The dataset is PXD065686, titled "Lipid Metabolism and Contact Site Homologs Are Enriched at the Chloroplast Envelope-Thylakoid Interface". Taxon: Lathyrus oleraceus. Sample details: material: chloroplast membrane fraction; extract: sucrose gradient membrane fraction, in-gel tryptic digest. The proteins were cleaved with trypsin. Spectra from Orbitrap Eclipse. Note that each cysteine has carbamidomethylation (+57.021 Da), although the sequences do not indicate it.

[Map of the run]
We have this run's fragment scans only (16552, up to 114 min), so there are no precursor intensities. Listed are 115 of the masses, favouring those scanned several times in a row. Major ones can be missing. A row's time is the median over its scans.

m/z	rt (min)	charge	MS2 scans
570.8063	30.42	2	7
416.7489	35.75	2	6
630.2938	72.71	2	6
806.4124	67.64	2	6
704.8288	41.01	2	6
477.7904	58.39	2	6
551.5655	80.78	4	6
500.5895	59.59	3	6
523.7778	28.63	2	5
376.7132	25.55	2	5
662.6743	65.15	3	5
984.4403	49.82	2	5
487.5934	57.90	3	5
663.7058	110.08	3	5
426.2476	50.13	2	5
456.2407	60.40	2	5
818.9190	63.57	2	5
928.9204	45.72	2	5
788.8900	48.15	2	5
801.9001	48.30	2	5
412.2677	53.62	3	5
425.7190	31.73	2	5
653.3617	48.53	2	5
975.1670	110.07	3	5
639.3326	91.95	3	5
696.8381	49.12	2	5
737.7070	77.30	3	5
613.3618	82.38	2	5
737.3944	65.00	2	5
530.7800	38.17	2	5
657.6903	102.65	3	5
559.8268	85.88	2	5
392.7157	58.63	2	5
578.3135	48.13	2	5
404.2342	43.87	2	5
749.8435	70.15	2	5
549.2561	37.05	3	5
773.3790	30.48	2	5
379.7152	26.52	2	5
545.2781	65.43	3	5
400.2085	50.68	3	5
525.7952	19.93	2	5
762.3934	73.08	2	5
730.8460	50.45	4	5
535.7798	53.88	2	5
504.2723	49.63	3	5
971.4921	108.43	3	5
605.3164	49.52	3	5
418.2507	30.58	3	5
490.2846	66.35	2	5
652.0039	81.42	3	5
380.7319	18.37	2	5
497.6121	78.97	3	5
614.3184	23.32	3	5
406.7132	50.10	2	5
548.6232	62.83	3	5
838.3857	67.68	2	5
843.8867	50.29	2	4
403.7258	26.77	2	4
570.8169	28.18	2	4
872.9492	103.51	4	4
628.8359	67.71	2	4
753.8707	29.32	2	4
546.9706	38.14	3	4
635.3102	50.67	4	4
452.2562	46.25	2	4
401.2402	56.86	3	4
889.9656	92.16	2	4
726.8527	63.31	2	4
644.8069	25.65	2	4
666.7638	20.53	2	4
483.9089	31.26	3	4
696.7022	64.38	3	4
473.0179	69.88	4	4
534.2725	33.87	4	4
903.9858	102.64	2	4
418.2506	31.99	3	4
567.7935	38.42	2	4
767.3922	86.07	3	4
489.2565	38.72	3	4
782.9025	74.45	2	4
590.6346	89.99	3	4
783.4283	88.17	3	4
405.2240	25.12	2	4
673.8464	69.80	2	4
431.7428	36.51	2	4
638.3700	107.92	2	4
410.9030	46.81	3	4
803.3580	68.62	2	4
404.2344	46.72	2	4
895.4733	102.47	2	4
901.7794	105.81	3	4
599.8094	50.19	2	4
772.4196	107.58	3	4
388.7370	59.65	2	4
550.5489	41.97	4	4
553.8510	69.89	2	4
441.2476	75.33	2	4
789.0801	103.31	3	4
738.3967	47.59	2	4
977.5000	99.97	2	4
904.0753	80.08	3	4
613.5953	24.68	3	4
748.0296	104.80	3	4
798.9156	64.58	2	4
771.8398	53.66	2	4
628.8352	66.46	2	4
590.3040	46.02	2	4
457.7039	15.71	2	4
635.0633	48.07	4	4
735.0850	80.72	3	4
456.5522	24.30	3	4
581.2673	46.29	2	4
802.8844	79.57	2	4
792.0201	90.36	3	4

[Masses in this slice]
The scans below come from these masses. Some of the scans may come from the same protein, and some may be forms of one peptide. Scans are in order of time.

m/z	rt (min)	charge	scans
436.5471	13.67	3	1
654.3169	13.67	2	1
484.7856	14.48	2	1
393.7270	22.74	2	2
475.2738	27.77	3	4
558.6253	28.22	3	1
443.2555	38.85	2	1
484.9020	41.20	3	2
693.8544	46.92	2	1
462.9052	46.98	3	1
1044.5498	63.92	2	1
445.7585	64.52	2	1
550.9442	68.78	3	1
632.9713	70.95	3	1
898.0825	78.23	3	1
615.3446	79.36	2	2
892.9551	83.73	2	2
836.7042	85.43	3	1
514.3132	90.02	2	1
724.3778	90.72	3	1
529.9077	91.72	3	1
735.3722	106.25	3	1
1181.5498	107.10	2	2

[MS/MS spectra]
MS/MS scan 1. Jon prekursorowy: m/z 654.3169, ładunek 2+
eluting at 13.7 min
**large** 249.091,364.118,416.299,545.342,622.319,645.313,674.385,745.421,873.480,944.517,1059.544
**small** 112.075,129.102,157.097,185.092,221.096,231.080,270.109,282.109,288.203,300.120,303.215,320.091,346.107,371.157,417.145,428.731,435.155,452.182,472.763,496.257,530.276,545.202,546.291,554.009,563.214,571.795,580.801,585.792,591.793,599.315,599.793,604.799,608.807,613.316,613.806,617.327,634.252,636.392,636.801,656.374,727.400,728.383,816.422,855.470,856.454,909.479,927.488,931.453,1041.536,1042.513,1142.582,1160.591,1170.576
Interpretation: M(ox)TDAQAEELRK
Conf.: 0.99
What each peak is:
* 129.102 = y1-18
* 185.092 = b2-64
* 221.096 = a2
* 231.080 = b2-18
* 249.091 = b2
* 300.120 = b3-64
* 303.215 = y2
* 346.107 = b3-18
* 364.118 = b3
* 371.157 = b4-64
* 416.299 = y3
* 417.145 = b4-18
* 428.731 = y7-17^2+
* 435.155 = b4
* 472.763 = y8^2+
* 530.276 = y9^2+
* 545.202 = b5-18
* 545.342 = y4
* 563.214 = b5
* 571.795 = y10-18^2+
* 580.801 = y10^2+
* 622.319 = p-64^2+
* 634.252 = b6
* 645.313 = p-18^2+
* 656.374 = y5-18
* 674.385 = y5
* 745.421 = y6
* 855.470 = y7-18
* 856.454 = y7-17
* 873.480 = y7
* 927.488 = y8-17
* 944.517 = y8
* 1041.536 = y9-18
* 1042.513 = y9-17
* 1059.544 = y9
* 1142.582 = y10-18
* 1160.591 = y10

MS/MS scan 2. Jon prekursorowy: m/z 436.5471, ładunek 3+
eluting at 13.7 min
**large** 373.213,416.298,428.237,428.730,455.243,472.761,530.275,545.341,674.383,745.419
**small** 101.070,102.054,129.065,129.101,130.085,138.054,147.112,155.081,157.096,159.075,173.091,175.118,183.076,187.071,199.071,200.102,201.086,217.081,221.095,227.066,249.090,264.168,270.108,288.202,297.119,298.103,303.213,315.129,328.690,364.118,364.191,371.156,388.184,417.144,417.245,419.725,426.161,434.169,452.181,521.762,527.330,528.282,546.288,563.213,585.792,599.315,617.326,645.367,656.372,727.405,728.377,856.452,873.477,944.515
Same neutral mass as scan 1, at another charge and at about the same time. The peaks in common include that scan's y3, y4, y5, y6, y7, y8, y8^2+ and y9^2+.
Interpretation: M(ox)TDAQAEELRK
Conf.: 0.99
What each peak is:
* 101.070 = Imm-Q
* 102.054 = Imm-E
* 129.101 = y1-18
* 130.085 = y1-17
* 147.112 = y1
* 159.075 = int. DA-28
* 173.091 = int. AE-28
* 183.076 = int. AE-18
* 187.071 = int. DA
* 199.071 = int. TD-18
* 200.102 = int. AQ
* 201.086 = int. AE
* 217.081 = int. TD
* 221.095 = a2
* 249.090 = b2
* 264.168 = y4-18^2+
* 303.213 = y2
* 315.129 = int. DAQ
* 328.690 = y5-18^2+
* 364.118 = b3
* 371.156 = b4-64
* 373.213 = y6^2+
* 416.298 = y3
* 417.144 = b4-18
* 428.237 = y7-18^2+
* 428.730 = y7-17^2+
* 472.761 = y8^2+
* 521.762 = y9-17^2+
* 527.330 = y4-18
* 530.275 = y9^2+
* 545.341 = y4
* 563.213 = b5
* 656.372 = y5-18
* 674.383 = y5
* 727.405 = y6-18
* 745.419 = y6
* 856.452 = y7-17
* 873.477 = y7
* 944.515 = y8

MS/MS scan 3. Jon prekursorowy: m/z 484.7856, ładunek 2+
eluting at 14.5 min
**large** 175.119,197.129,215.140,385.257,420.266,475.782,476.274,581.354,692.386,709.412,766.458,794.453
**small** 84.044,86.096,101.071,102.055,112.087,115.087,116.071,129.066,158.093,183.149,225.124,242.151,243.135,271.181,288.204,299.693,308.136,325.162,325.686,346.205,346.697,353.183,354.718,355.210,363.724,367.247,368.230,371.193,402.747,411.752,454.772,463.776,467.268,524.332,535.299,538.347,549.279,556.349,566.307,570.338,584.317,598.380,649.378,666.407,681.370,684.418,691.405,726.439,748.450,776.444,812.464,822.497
Interpretation: ELQGRPLR
Conf.: 0.99
What each peak is:
* 84.044 = Imm-E-18
* 86.096 = Imm-L/I
* 101.071 = Imm-Q
* 102.055 = a1
* 112.087 = Imm-R-17
* 158.093 = y1-17
* 175.119 = y1
* 215.140 = a2
* 225.124 = b2-18
* 242.151 = int. LQ
* 243.135 = b2
* 271.181 = y4^2+
* 288.204 = y2
* 299.693 = y5^2+
* 353.183 = b3-18
* 355.210 = y6-17^2+
* 363.724 = y6^2+
* 367.247 = y3-18
* 368.230 = y3-17
* 371.193 = b3
* 385.257 = y3
* 411.752 = y7-17^2+
* 420.266 = y7^2+
* 475.782 = p-18^2+
* 476.274 = p-17^2+
* 524.332 = y4-17
* 566.307 = b5-18
* 581.354 = y5-17
* 584.317 = b5
* 598.380 = y5
* 681.370 = b6
* 709.412 = y6-17
* 726.439 = y6
* 766.458 = a7
* 776.444 = b7-18
* 794.453 = b7
* 822.497 = y7-17

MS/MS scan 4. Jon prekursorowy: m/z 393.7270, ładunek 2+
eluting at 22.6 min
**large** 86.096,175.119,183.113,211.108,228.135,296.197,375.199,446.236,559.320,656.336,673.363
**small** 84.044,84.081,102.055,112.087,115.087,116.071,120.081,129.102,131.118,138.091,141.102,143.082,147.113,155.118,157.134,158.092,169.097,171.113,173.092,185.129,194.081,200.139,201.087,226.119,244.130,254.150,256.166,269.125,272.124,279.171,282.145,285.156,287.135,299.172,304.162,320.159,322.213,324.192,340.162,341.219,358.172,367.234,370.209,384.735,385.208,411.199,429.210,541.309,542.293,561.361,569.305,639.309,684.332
Interpretation: LNLAAER
Conf.: 0.99
What each peak is:
* 84.044 = Imm-E-18
* 86.096 = Imm-L/I
* 102.055 = Imm-E
* 112.087 = Imm-R-17
* 115.087 = int. AA-28
* 143.082 = int. AA
* 157.134 = int. LA-28
* 158.092 = y1-17
* 173.092 = int. AE-28
* 175.119 = y1
* 185.129 = int. LA
* 200.139 = a2
* 201.087 = int. AE
* 211.108 = b2-17
* 228.135 = b2
* 256.166 = int. LAA
* 272.124 = int. AAE
* 287.135 = y2-17
* 299.172 = int. NLA
* 304.162 = y2
* 324.192 = b3-17
* 341.219 = b3
* 358.172 = y3-17
* 370.209 = int. NLAA
* 375.199 = y3
* 385.208 = int. LAAE
* 429.210 = y4-17
* 446.236 = y4
* 541.309 = y5-18
* 542.293 = y5-17
* 559.320 = y5
* 656.336 = y6-17
* 673.363 = y6

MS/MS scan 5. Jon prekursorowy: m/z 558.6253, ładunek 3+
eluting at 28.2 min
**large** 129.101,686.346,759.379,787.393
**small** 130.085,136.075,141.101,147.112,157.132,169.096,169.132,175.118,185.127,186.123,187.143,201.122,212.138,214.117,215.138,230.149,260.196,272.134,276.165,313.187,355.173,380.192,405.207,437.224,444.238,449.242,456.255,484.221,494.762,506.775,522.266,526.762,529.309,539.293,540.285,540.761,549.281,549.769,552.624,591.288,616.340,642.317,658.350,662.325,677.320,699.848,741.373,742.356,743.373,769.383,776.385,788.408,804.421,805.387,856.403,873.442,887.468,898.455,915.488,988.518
Interpretation: RDIATETKPAWETR
Conf.: 0.99
What each peak is:
* 141.101 = int. PA-28
* 157.132 = int. IA-28
* 169.096 = int. PA
* 175.118 = y1
* 185.127 = int. IA
* 212.138 = int. TK-18
* 230.149 = int. TK
* 272.134 = b2
* 276.165 = y2
* 355.173 = int. PAW
* 380.192 = y6^2+
* 405.207 = y3
* 444.238 = y7^2+
* 449.242 = b8-18^2+
* 456.255 = b4
* 484.221 = int. PAWE
* 494.762 = y8^2+
* 506.775 = b9^2+
* 539.293 = b5-18
* 552.624 = p-18^3+
* 591.288 = y4
* 658.350 = a6
* 662.325 = y5
* 686.346 = b6
* 699.848 = b12^2+
* 741.373 = y6-18
* 742.356 = y6-17
* 759.379 = y6
* 769.383 = b7-18
* 787.393 = b7
* 887.468 = y7
* 898.455 = b8-17
* 915.488 = b8
* 988.518 = y8

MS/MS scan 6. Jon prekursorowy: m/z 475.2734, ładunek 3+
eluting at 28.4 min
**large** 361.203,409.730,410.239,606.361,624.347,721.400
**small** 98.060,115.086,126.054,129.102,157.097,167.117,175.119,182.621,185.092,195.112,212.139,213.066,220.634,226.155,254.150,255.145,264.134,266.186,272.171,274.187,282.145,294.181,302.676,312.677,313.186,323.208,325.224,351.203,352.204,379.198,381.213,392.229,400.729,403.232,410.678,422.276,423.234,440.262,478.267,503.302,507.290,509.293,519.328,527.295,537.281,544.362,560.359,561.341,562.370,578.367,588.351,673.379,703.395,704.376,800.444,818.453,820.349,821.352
Interpretation: KPSPPVPPPSPAPR
Conf.: 0.99
What each peak is:
* 157.097 = b3^2+
* 167.117 = int. PP-28
* 175.119 = y1
* 185.092 = int. PS
* 195.112 = int. PP
* 220.634 = y4^2+
* 226.155 = b2
* 254.150 = b5^2+
* 255.145 = y2-17
* 264.134 = int. PSP-18
* 272.171 = y2
* 282.145 = int. PSP
* 294.181 = int. PPV
* 312.677 = y6^2+
* 313.186 = b3
* 361.203 = y7^2+
* 379.198 = int. PSPP
* 381.213 = int. SPPV
* 392.229 = b4-18
* 409.730 = y8^2+
* 410.239 = b4
* 423.234 = y4-17
* 440.262 = y4
* 478.267 = int. PSPPV
* 507.290 = b5
* 527.295 = y5
* 578.367 = a6
* 588.351 = b6-18
* 606.361 = b6
* 624.347 = y6
* 703.395 = y7-18
* 704.376 = y7-17
* 721.400 = y7
* 800.444 = y8-18
* 818.453 = y8

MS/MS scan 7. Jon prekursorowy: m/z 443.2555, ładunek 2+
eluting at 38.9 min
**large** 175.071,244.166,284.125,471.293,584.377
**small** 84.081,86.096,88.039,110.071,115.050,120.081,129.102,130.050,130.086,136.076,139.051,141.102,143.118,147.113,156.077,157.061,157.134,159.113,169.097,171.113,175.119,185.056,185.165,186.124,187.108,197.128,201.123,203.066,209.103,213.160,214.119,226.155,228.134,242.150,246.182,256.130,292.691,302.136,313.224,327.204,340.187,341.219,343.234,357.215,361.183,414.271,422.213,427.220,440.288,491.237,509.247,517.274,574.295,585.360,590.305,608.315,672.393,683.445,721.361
Interpretation: DSVIGAVPK
Conf.: 0.99
What each peak is:
* 84.081 = Imm-K-17
* 86.096 = Imm-L/I
* 88.039 = a1
* 129.102 = y1-18
* 130.086 = y1-17
* 143.118 = int. IG-28
* 147.113 = y1
* 159.113 = int. SV-28
* 169.097 = int. SV-18
* 171.113 = int. IG
* 175.071 = a2
* 185.056 = b2-18
* 185.165 = int. VI-28
* 187.108 = int. SV
* 197.128 = int. VP
* 203.066 = b2
* 213.160 = int. VI
* 226.155 = y2-18
* 228.134 = int. GAV
* 242.150 = int. IGA
* 244.166 = y2
* 284.125 = b3-18
* 292.691 = y6^2+
* 302.136 = b3
* 341.219 = int. VIGA
* 343.234 = y3
* 357.215 = int. SVIG
* 414.271 = y4
* 471.293 = y5
* 584.377 = y6
* 683.445 = y7

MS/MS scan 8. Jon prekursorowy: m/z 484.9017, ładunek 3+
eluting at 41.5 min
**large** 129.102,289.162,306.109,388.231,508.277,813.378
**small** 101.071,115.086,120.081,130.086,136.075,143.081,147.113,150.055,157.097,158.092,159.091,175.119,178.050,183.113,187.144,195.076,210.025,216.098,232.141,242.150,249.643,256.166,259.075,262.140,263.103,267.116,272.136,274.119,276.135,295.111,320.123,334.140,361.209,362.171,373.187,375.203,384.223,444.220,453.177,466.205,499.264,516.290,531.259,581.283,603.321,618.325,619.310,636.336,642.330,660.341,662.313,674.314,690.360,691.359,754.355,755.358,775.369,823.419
Interpretation: AAIQM(ox)FDGSQVGGR
Conf.: 0.99
What each peak is:
* 101.071 = Imm-Q
* 115.086 = a2
* 120.081 = Imm-F
* 143.081 = b2
* 158.092 = y1-17
* 175.119 = y1
* 232.141 = y2
* 256.166 = b3
* 272.136 = y3-17
* 289.162 = y3
* 320.123 = int. FDG
* 384.223 = b4
* 388.231 = y4
* 499.264 = y5-17
* 516.290 = y5
* 531.259 = b5
* 603.321 = y6
* 642.330 = y7-18
* 660.341 = y7
* 775.369 = y8

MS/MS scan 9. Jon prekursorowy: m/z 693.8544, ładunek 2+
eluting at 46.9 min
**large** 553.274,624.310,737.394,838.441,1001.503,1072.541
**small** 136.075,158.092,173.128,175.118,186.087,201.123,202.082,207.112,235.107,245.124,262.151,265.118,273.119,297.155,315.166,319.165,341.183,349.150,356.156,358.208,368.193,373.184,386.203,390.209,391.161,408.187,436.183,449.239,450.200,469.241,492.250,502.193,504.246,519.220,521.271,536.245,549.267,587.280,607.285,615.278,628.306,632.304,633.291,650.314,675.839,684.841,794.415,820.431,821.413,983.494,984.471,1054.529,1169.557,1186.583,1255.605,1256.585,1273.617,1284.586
Interpretation: ISNAYTLAYQSR
Conf.: 0.99
What each peak is:
* 136.075 = Imm-Y
* 158.092 = y1-17
* 173.128 = a2
* 175.118 = y1
* 186.087 = int. NA
* 201.123 = b2
* 202.082 = int. SN
* 207.112 = int. AY-28
* 235.107 = int. AY
* 245.124 = y2-17
* 262.151 = y2
* 265.118 = int. YT
* 273.119 = int. SNA
* 297.155 = b3-18
* 315.166 = b3
* 349.150 = int. NAY
* 358.208 = a4
* 368.193 = b4-18
* 373.184 = y3-17
* 386.203 = b4
* 390.209 = y3
* 436.183 = int. SNAY
* 449.239 = int. AYTL
* 450.200 = int. NAYT
* 492.250 = y8-18^2+
* 521.271 = a5
* 536.245 = y4-17
* 549.267 = b5
* 553.274 = y4
* 607.285 = y5-17
* 624.310 = y5
* 628.306 = y11-18^2+
* 632.304 = b6-18
* 633.291 = b6-17
* 650.314 = b6
* 737.394 = y6
* 820.431 = y7-18
* 821.413 = y7-17
* 838.441 = y7
* 983.494 = y8-18
* 984.471 = y8-17
* 1001.503 = y8
* 1054.529 = y9-18
* 1072.541 = y9
* 1169.557 = y10-17
* 1186.583 = y10
* 1255.605 = y11-18
* 1256.585 = y11-17
* 1273.617 = y11

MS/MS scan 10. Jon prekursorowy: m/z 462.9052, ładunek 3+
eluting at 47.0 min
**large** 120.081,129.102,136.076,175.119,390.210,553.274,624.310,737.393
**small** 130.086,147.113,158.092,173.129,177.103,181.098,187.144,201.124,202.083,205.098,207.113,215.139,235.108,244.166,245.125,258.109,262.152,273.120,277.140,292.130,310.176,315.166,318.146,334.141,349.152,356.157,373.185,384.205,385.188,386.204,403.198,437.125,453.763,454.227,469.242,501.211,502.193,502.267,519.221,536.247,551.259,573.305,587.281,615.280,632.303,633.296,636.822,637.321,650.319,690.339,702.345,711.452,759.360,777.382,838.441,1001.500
The same neutral mass as scan 9, in a different charge state and at about the same time. The peaks in common include that scan's y1, y2, y3, y4, y5, y6, y7 and y8.
Interpretation: ISNAYTLAYQSR
Conf.: 0.99
What each peak is:
* 136.076 = Imm-Y
* 158.092 = y1-17
* 173.129 = a2
* 175.119 = y1
* 187.144 = int. TL-28
* 201.124 = b2
* 202.083 = int. SN
* 207.113 = int. AY-28
* 215.139 = int. TL
* 235.108 = int. AY
* 245.125 = y2-17
* 262.152 = y2
* 273.120 = int. SNA
* 277.140 = y4^2+
* 292.130 = int. YQ
* 315.166 = b3
* 349.152 = int. NAY
* 373.185 = y3-17
* 386.204 = b4
* 390.210 = y3
* 536.247 = y4-17
* 553.274 = y4
* 624.310 = y5
* 632.303 = b6-18
* 650.319 = b6
* 737.393 = y6
* 838.441 = y7
* 1001.500 = y8

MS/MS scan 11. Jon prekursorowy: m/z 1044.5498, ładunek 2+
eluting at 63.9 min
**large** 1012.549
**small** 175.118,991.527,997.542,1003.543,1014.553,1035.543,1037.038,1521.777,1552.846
Interpretation: VVSISPFQSEGPRPVM(ox)VSR
Conf.: 0.60
Runners-up: anything else (prob. 0.40)
What each peak is:
* 175.118 = y1
* 997.542 = y9-17
* 1012.549 = p-64^2+
* 1014.553 = y9
* 1035.543 = p-18^2+

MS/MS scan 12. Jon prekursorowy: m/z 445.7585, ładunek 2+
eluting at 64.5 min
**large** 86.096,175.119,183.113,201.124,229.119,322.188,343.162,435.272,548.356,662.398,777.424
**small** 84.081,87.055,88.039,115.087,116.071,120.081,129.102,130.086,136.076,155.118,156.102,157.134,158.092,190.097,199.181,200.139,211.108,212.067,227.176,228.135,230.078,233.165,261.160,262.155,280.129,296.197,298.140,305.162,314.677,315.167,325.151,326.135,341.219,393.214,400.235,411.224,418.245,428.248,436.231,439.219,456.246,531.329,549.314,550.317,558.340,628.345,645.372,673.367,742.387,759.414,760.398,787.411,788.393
Interpretation: LDNILFR
Conf.: 0.90
What each peak is:
* 86.096 = Imm-L/I
* 87.055 = Imm-N
* 88.039 = Imm-D
* 120.081 = Imm-F
* 158.092 = y1-17
* 175.119 = y1
* 199.181 = int. IL-28
* 200.139 = int. NI-28
* 201.124 = a2
* 211.108 = b2-18
* 227.176 = int. IL
* 228.135 = int. NI
* 229.119 = b2
* 230.078 = int. DN
* 233.165 = int. LF-28
* 261.160 = int. LF
* 305.162 = y2-17
* 315.167 = a3
* 322.188 = y2
* 325.151 = b3-18
* 326.135 = b3-17
* 341.219 = int. NIL
* 343.162 = b3
* 418.245 = y3-17
* 428.248 = a4
* 435.272 = y3
* 439.219 = b4-17
* 456.246 = b4
* 531.329 = y4-17
* 548.356 = y4
* 645.372 = y5-17
* 662.398 = y5
* 759.414 = y6-18
* 760.398 = y6-17
* 777.424 = y6

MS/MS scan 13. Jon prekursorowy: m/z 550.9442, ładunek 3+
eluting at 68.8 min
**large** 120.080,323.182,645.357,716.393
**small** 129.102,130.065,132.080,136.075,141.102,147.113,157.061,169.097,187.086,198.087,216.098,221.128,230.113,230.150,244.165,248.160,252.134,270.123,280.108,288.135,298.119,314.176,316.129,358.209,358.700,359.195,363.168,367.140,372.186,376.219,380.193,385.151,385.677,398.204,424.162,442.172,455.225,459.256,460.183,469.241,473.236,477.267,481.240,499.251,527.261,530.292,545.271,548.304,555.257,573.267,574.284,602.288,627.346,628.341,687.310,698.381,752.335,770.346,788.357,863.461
Interpretation: EWSGINTFAPATQTK
Conf.: 0.99
What each peak is:
* 120.080 = Imm-F
* 129.102 = y1-18
* 141.102 = int. AP-28
* 147.113 = y1
* 169.097 = int. AP
* 198.087 = int. NT-18
* 216.098 = int. NT
* 230.113 = int. TQ
* 230.150 = y2-18
* 248.160 = y2
* 288.135 = a2
* 298.119 = b2-18
* 314.176 = y6-18^2+
* 316.129 = b2
* 323.182 = y6^2+
* 358.209 = y3-18
* 358.700 = y7^2+
* 359.195 = y3-17
* 363.168 = int. NTF
* 372.186 = int. SGIN
* 376.219 = y3
* 385.151 = b3-18
* 398.204 = int. PATQ
* 442.172 = b4-18
* 459.256 = y4-18
* 460.183 = b4
* 477.267 = y4
* 499.251 = int. PATQT
* 530.292 = y5-18
* 545.271 = p-17^3+
* 548.304 = y5
* 555.257 = b5-18
* 573.267 = b5
* 627.346 = y6-18
* 645.357 = y6
* 687.310 = b6
* 698.381 = y7-18
* 716.393 = y7
* 770.346 = b7-18
* 788.357 = b7
* 863.461 = y8

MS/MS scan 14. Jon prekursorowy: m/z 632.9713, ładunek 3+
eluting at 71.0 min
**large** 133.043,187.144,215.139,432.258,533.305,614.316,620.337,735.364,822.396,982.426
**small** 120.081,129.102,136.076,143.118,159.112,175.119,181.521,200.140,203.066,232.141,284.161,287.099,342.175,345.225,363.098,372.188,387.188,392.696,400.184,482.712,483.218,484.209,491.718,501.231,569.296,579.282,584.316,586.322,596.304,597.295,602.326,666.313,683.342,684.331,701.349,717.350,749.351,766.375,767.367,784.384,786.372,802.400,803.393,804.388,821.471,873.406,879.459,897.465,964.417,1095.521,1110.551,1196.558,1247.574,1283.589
Interpretation: TLGDNISTLCSDSTSLGR
Conf.: 0.99
What each peak is:
* 133.043 = Imm-C(cam)
* 175.119 = y1
* 187.144 = a2
* 203.066 = int. SD
* 215.139 = b2
* 232.141 = y2
* 287.099 = int. GDN
* 345.225 = y3
* 363.098 = int. CSD
* 387.188 = b4
* 400.184 = int. LGDN
* 432.258 = y4
* 482.712 = y9-18^2+
* 483.218 = b5-18
* 484.209 = b5-17
* 491.718 = y9^2+
* 501.231 = b5
* 533.305 = y5
* 586.322 = a6
* 596.304 = b6-18
* 602.326 = y6-18
* 614.316 = b6
* 620.337 = y6
* 683.342 = b7-18
* 701.349 = b7
* 717.350 = y7-18
* 735.364 = y7
* 784.384 = b8-18
* 802.400 = b8
* 804.388 = y8-18
* 822.396 = y8
* 897.465 = b9-18
* 964.417 = y9-18
* 982.426 = y9
* 1095.521 = y10
* 1196.558 = y11
* 1283.589 = y12

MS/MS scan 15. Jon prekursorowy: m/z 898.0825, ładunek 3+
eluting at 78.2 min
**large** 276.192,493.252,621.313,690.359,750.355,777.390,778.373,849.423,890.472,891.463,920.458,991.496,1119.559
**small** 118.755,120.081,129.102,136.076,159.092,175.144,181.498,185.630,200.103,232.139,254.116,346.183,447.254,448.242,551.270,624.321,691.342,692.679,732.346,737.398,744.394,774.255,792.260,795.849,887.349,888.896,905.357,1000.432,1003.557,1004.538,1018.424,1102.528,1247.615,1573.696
Interpretation: GKGYAFLTM(ox)DSEEGAQAAVEQFNGR
Conf.: 0.99
What each peak is:
* 120.081 = Imm-F
* 136.076 = Imm-Y
* 200.103 = int. AQ
* 232.139 = y2
* 346.183 = y3
* 493.252 = y4
* 551.270 = y10-18^2+
* 621.313 = y5
* 624.321 = b6
* 732.346 = y6-18
* 737.398 = b7
* 750.355 = y6
* 849.423 = y7
* 920.458 = y8
* 991.496 = y9
* 1102.528 = y10-17
* 1119.559 = y10
* 1247.615 = y12
* 1573.696 = b15

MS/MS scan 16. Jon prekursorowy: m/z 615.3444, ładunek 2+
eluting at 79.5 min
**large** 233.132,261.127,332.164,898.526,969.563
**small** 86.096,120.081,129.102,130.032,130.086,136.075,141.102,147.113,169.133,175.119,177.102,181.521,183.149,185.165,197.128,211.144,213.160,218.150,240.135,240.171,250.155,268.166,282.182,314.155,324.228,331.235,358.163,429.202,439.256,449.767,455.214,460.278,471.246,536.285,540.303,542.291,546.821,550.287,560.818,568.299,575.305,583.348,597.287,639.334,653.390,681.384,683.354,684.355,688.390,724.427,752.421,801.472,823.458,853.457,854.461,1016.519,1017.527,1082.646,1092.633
Interpretation: M(ox)IAPIIDELAK
Conf.: 0.99
What each peak is:
* 86.096 = Imm-L/I
* 129.102 = y1-18
* 130.086 = y1-17
* 147.113 = y1
* 183.149 = int. PI-28
* 197.128 = b2-64
* 211.144 = int. PI
* 218.150 = y2
* 233.132 = a2
* 261.127 = b2
* 268.166 = b3-64
* 282.182 = int. IAP
* 314.155 = b3-18
* 324.228 = int. PII
* 331.235 = y3
* 332.164 = b3
* 358.163 = int. IDE
* 429.202 = int. DELA
* 439.256 = int. PIID
* 449.767 = y8^2+
* 460.278 = y4
* 471.246 = int. IIDE
* 568.299 = int. PIIDE
* 575.305 = y5
* 583.348 = p-64^2+
* 681.384 = int. PIIDEL
* 688.390 = y6
* 801.472 = y7
* 898.526 = y8
* 969.563 = y9
* 1082.646 = y10
Likely interfering peptide: VIYGIFPTYR/2 at m/z 614.84, with y1 175.119, b2 213.160, y4 536.285, y5 683.354, y7 853.457, y8 1016.519

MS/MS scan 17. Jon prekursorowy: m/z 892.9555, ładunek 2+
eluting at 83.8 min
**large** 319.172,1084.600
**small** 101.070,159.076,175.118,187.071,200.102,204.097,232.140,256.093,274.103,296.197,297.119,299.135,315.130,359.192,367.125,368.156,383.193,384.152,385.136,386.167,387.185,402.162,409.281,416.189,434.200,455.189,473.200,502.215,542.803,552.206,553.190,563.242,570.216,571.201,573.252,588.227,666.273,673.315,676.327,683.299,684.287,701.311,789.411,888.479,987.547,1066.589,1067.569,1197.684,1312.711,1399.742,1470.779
Interpretation: DAQASDIPVVLIEN(deam)SGR
Conf.: 0.99
What each peak is:
* 101.070 = Imm-Q
* 159.076 = a2
* 175.118 = y1
* 187.071 = b2
* 200.102 = int. AQ
* 232.140 = y2
* 256.093 = int. ASD-18
* 274.103 = int. ASD
* 296.197 = int. PVV
* 297.119 = b3-18
* 315.130 = b3
* 319.172 = y3
* 368.156 = b4-18
* 386.167 = b4
* 387.185 = int. ASDI
* 402.162 = int. QASD
* 409.281 = int. IPVV
* 416.189 = y4-18
* 434.200 = y4
* 455.189 = b5-18
* 473.200 = b5
* 542.803 = y10^2+
* 563.242 = y5
* 570.216 = b6-18
* 571.201 = b6-17
* 588.227 = b6
* 673.315 = a7
* 676.327 = y6
* 683.299 = b7-18
* 684.287 = b7-17
* 701.311 = b7
* 789.411 = y7
* 888.479 = y8
* 987.547 = y9
* 1066.589 = y10-18
* 1067.569 = y10-17
* 1084.600 = y10
* 1197.684 = y11
* 1312.711 = y12
* 1399.742 = y13
* 1470.779 = y14

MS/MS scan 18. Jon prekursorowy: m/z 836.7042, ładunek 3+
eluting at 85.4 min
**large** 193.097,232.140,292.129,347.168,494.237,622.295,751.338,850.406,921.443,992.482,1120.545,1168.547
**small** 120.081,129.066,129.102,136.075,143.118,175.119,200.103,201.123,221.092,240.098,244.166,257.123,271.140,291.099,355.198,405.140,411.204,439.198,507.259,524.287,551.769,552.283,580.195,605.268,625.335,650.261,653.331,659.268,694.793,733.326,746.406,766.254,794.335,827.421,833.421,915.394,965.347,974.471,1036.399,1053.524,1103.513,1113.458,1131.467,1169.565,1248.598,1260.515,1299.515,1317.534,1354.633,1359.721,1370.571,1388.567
Interpretation: GYAFLTM(ox)DSEEGAQAAVEQFN(deam)GR
Conf.: 0.99
What each peak is:
* 120.081 = Imm-F
* 129.066 = int. GA
* 136.075 = Imm-Y
* 175.119 = y1
* 193.097 = a2
* 200.103 = int. AQ
* 221.092 = b2
* 232.140 = y2
* 257.123 = int. GAQ
* 271.140 = int. AQA
* 292.129 = b3
* 347.168 = y3
* 411.204 = a4
* 439.198 = b4
* 494.237 = y4
* 524.287 = a5
* 551.769 = y10-18^2+
* 552.283 = b5
* 605.268 = y5-17
* 622.295 = y5
* 625.335 = a6
* 653.331 = b6
* 733.326 = y6-18
* 751.338 = y6
* 850.406 = y7
* 915.394 = b8
* 921.443 = y8
* 974.471 = y9-18
* 992.482 = y9
* 1103.513 = y10-17
* 1113.458 = b10-18
* 1120.545 = y10
* 1131.467 = b10
* 1248.598 = y12
* 1260.515 = b11
* 1299.515 = b12-18
* 1317.534 = b12
* 1370.571 = b13-18
* 1388.567 = b13

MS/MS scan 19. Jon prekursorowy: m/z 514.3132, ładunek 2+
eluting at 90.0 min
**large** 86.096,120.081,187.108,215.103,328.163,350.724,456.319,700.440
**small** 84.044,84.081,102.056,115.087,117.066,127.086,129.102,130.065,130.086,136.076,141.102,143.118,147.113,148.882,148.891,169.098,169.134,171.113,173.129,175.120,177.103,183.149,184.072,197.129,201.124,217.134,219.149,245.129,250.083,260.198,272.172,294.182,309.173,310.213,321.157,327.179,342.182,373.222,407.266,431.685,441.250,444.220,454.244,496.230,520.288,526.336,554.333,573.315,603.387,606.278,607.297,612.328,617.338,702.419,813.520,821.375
Interpretation: DVIPFPVLK
Conf.: 0.99
What each peak is:
* 84.081 = Imm-K-17
* 86.096 = Imm-L/I
* 120.081 = Imm-F
* 129.102 = y1-18
* 130.086 = y1-17
* 147.113 = y1
* 169.134 = int. PV-28
* 187.108 = a2
* 197.129 = int. PV
* 215.103 = b2
* 217.134 = int. PF-28
* 245.129 = int. PF
* 260.198 = y2
* 310.213 = int. VIP
* 342.182 = int. PFP
* 350.724 = y6^2+
* 407.266 = y7^2+
* 441.250 = int. PFPV
* 456.319 = y4
* 554.333 = int. PFPVL
* 603.387 = y5
* 700.440 = y6
* 813.520 = y7

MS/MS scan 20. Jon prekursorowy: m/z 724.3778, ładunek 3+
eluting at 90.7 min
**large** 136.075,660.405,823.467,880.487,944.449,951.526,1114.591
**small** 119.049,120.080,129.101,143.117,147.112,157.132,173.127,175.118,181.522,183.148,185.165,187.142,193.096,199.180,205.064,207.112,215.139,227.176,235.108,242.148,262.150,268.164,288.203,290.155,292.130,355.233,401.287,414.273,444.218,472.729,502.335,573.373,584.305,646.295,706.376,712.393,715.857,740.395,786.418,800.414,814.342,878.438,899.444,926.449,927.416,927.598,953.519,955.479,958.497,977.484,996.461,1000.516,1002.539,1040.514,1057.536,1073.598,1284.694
Interpretation: ILQNDGVM(ox)GLYAGYSATLLR
Conf.: 0.99
What each peak is:
* 136.075 = Imm-Y
* 175.118 = y1
* 187.142 = int. TL-28
* 199.180 = a2
* 205.064 = int. M(ox)G
* 207.112 = int. YA-28
* 215.139 = int. TL
* 227.176 = b2
* 235.108 = int. YA
* 242.148 = int. LQ
* 288.203 = y2
* 292.130 = int. YAG
* 355.233 = b3
* 401.287 = y3
* 502.335 = y4
* 573.373 = y5
* 584.305 = b5
* 660.405 = y6
* 740.395 = b7
* 823.467 = y7
* 880.487 = y8
* 926.449 = b9-18
* 944.449 = b9
* 951.526 = y9
* 1040.514 = b10-17
* 1057.536 = b10
* 1114.591 = y10
* 1284.694 = y12

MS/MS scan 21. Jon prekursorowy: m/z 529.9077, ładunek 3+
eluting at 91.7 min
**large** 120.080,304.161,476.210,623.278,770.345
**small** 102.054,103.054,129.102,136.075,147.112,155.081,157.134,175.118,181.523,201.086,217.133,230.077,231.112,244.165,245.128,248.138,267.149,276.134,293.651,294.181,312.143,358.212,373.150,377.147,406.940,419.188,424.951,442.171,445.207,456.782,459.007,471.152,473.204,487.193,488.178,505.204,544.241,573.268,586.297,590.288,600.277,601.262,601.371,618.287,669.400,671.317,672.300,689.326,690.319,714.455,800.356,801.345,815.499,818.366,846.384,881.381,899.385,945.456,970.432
Interpretation: QFNDLAEFFGDER
Conf.: 0.99
What each peak is:
* 102.054 = Imm-E
* 120.080 = Imm-F
* 175.118 = y1
* 201.086 = int. AE
* 230.077 = int. ND
* 248.138 = a2
* 276.134 = b2
* 304.161 = y2
* 312.143 = y5^2+
* 373.150 = b3-17
* 377.147 = int. FND
* 419.188 = y3
* 476.210 = y4
* 487.193 = b4-18
* 488.178 = b4-17
* 505.204 = b4
* 590.288 = a5
* 600.277 = b5-18
* 601.262 = b5-17
* 618.287 = b5
* 623.278 = y5
* 671.317 = b6-18
* 672.300 = b6-17
* 689.326 = b6
* 770.345 = y6
* 800.356 = b7-18
* 801.345 = b7-17
* 818.366 = b7
* 881.381 = y7-18
* 899.385 = y7
* 970.432 = y8

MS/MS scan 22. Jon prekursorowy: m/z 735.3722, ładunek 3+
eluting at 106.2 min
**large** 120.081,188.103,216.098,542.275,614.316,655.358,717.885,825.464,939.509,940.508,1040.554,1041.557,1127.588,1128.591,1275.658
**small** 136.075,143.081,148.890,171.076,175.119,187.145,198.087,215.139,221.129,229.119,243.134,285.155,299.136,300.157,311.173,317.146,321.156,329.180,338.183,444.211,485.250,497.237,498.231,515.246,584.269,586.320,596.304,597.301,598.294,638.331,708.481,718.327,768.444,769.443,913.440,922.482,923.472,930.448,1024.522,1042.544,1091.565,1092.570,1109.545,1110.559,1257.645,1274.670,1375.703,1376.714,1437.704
Interpretation: NTLDAVSQTFSTNGILGFYR
Conf.: 0.99
What each peak is:
* 120.081 = Imm-F
* 136.075 = Imm-Y
* 175.119 = y1
* 187.145 = int. TL-28
* 188.103 = a2
* 198.087 = b2-18
* 215.139 = int. TL
* 216.098 = b2
* 229.119 = int. LD
* 285.155 = int. NGI
* 299.136 = int. SQT-18
* 300.157 = int. LDA
* 311.173 = b3-18
* 317.146 = int. SQT
* 321.156 = y2-17
* 329.180 = b3
* 338.183 = y2
* 444.211 = b4
* 485.250 = y3
* 497.237 = b5-18
* 515.246 = b5
* 542.275 = y4
* 586.320 = a6
* 596.304 = b6-18
* 614.316 = b6
* 638.331 = y5-17
* 655.358 = y5
* 768.444 = y6
* 825.464 = y7
* 922.482 = y8-17
* 930.448 = b9
* 939.509 = y8
* 940.508 = y8 13C
* 1040.554 = y9
* 1041.557 = y9 13C
* 1110.559 = y10-17
* 1127.588 = y10
* 1274.670 = y11
* 1375.703 = y12

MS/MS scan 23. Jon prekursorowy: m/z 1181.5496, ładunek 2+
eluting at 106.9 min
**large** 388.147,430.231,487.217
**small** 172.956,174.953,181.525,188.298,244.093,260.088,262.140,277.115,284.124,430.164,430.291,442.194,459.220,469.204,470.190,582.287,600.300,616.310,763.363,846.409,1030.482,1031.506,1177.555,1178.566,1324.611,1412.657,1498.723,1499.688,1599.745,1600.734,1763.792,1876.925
Interpretation: SGDQVLYTSSFFGDELWPADK
Conf.: 0.99
What each peak is:
* 244.093 = int. DQ
* 260.088 = b3
* 262.140 = y2
* 284.124 = int. PAD
* 388.147 = b4
* 430.231 = y4
* 459.220 = a5
* 469.204 = b5-18
* 470.190 = b5-17
* 487.217 = b5
* 582.287 = b6-18
* 600.300 = b6
* 616.310 = y5
* 763.363 = b7
* 846.409 = b8-18
* 1030.482 = y9
* 1177.555 = y10
* 1178.566 = y10 13C
* 1599.745 = y14
* 1600.734 = y14 13C

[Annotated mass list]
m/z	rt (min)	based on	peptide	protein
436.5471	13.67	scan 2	M(ox)TDAQAEELRK	Ferrochelatase (A0A9D4VIH0)
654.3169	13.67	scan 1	M(ox)TDAQAEELRK	Ferrochelatase (A0A9D4VIH0)
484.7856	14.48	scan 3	ELQGRPLR	RRM domain-containing protein (A0A9D4YED9)
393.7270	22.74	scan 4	LNLAAER	RRM domain-containing protein (A0A9D5B1Y1)
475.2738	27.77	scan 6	KPSPPVPPPSPAPR	RRM domain-containing protein (A0A9D4YED9)
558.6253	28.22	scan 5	RDIATETKPAWETR	TOC34
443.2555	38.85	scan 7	DSVIGAVPK	Thioredoxin M-type, chloroplastic (P48384)
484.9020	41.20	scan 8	AAIQM(ox)FDGSQVGGR	RRM domain-containing protein (A0A9D5B1Y1)
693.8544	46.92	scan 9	ISNAYTLAYQSR	Ferrochelatase (A0A9D4VIH0)
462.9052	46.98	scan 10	ISNAYTLAYQSR	Ferrochelatase (A0A9D4VIH0)
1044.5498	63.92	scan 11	VVSISPFQSEGPRPVM(ox)VSR (uncertain)	TOC34, if the peptide is right
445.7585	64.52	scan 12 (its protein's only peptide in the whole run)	LDNILFR	rps4 (rests on one peptide)
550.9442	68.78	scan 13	EWSGINTFAPATQTK	TOC34
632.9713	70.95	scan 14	TLGDNISTLCSDSTSLGR	Cytochrome P450 monooxygenase 28 (A0A9D4YPN0)
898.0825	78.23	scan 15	GKGYAFLTM(ox)DSEEGAQAAVEQFNGR	RRM domain-containing protein (A0A9D4YED9)
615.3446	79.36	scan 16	M(ox)IAPIIDELAK	Thioredoxin M-type, chloroplastic (P48384)
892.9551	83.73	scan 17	DAQASDIPVVLIEN(deam)SGR	TOC34
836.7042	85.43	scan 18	GYAFLTM(ox)DSEEGAQAAVEQFN(deam)GR	RRM domain-containing protein (A0A9D4YED9)
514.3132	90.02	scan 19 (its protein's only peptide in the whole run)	DVIPFPVLK	Lysine--tRNA ligase (A0A9D5AY10) (rests on one peptide)
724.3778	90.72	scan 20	ILQNDGVM(ox)GLYAGYSATLLR	Protein MITOFERRINLIKE 1 (A0A9D5BIA6)
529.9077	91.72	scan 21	QFNDLAEFFGDER	Cytochrome P450 monooxygenase 28 (A0A9D4YPN0)
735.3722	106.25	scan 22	NTLDAVSQTFSTNGILGFYR	Protein MITOFERRINLIKE 1 (A0A9D5BIA6)
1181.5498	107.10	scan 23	SGDQVLYTSSFFGDELWPADK	Rubredoxin family protein (A0A9D4YKM3)

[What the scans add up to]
- Scans 1, 2, 9 and 10: 2 peptides of Ferrochelatase (KIW84_071082, A0A9D4VIH0). These scans cover residues 186-196 and 343-354 of its 527 residues.
- Scans 3, 6, 15 and 18: 4 peptides of RRM domain-containing protein (KIW84_023984, A0A9D4YED9). These scans cover residues 126-150, 167-180 and 250-257 of its 305 residues.
- Scans 4 and 8: 2 peptides of RRM domain-containing protein (KIW84_036254, A0A9D5B1Y1). These scans cover residues 168-181 and 288-294 of its 360 residues.
- Scans 5, 13 and 17: 3 peptides of Translocase of chloroplast 34 (TOC34, Q41009). These scans cover residues 10-24, 198-214 and 291-304 of its 310 residues. Scan 11 may belong here too.
- Scans 7 and 16: 2 peptides of Thioredoxin M-type, chloroplastic (P48384). These scans cover residues 102-112 and 153-161 of its 172 residues.
- Scans 14 and 21: 2 peptides of Cytochrome P450 monooxygenase 28 (KIW84_010534, A0A9D4YPN0). These scans cover residues 78-95 and 254-266 of its 301 residues.
- Scans 20 and 22: 2 peptides of Protein MITOFERRINLIKE 1 (KIW84_012746, A0A9D5BIA6). These scans cover residues 118-137 and 216-235 of its 376 residues.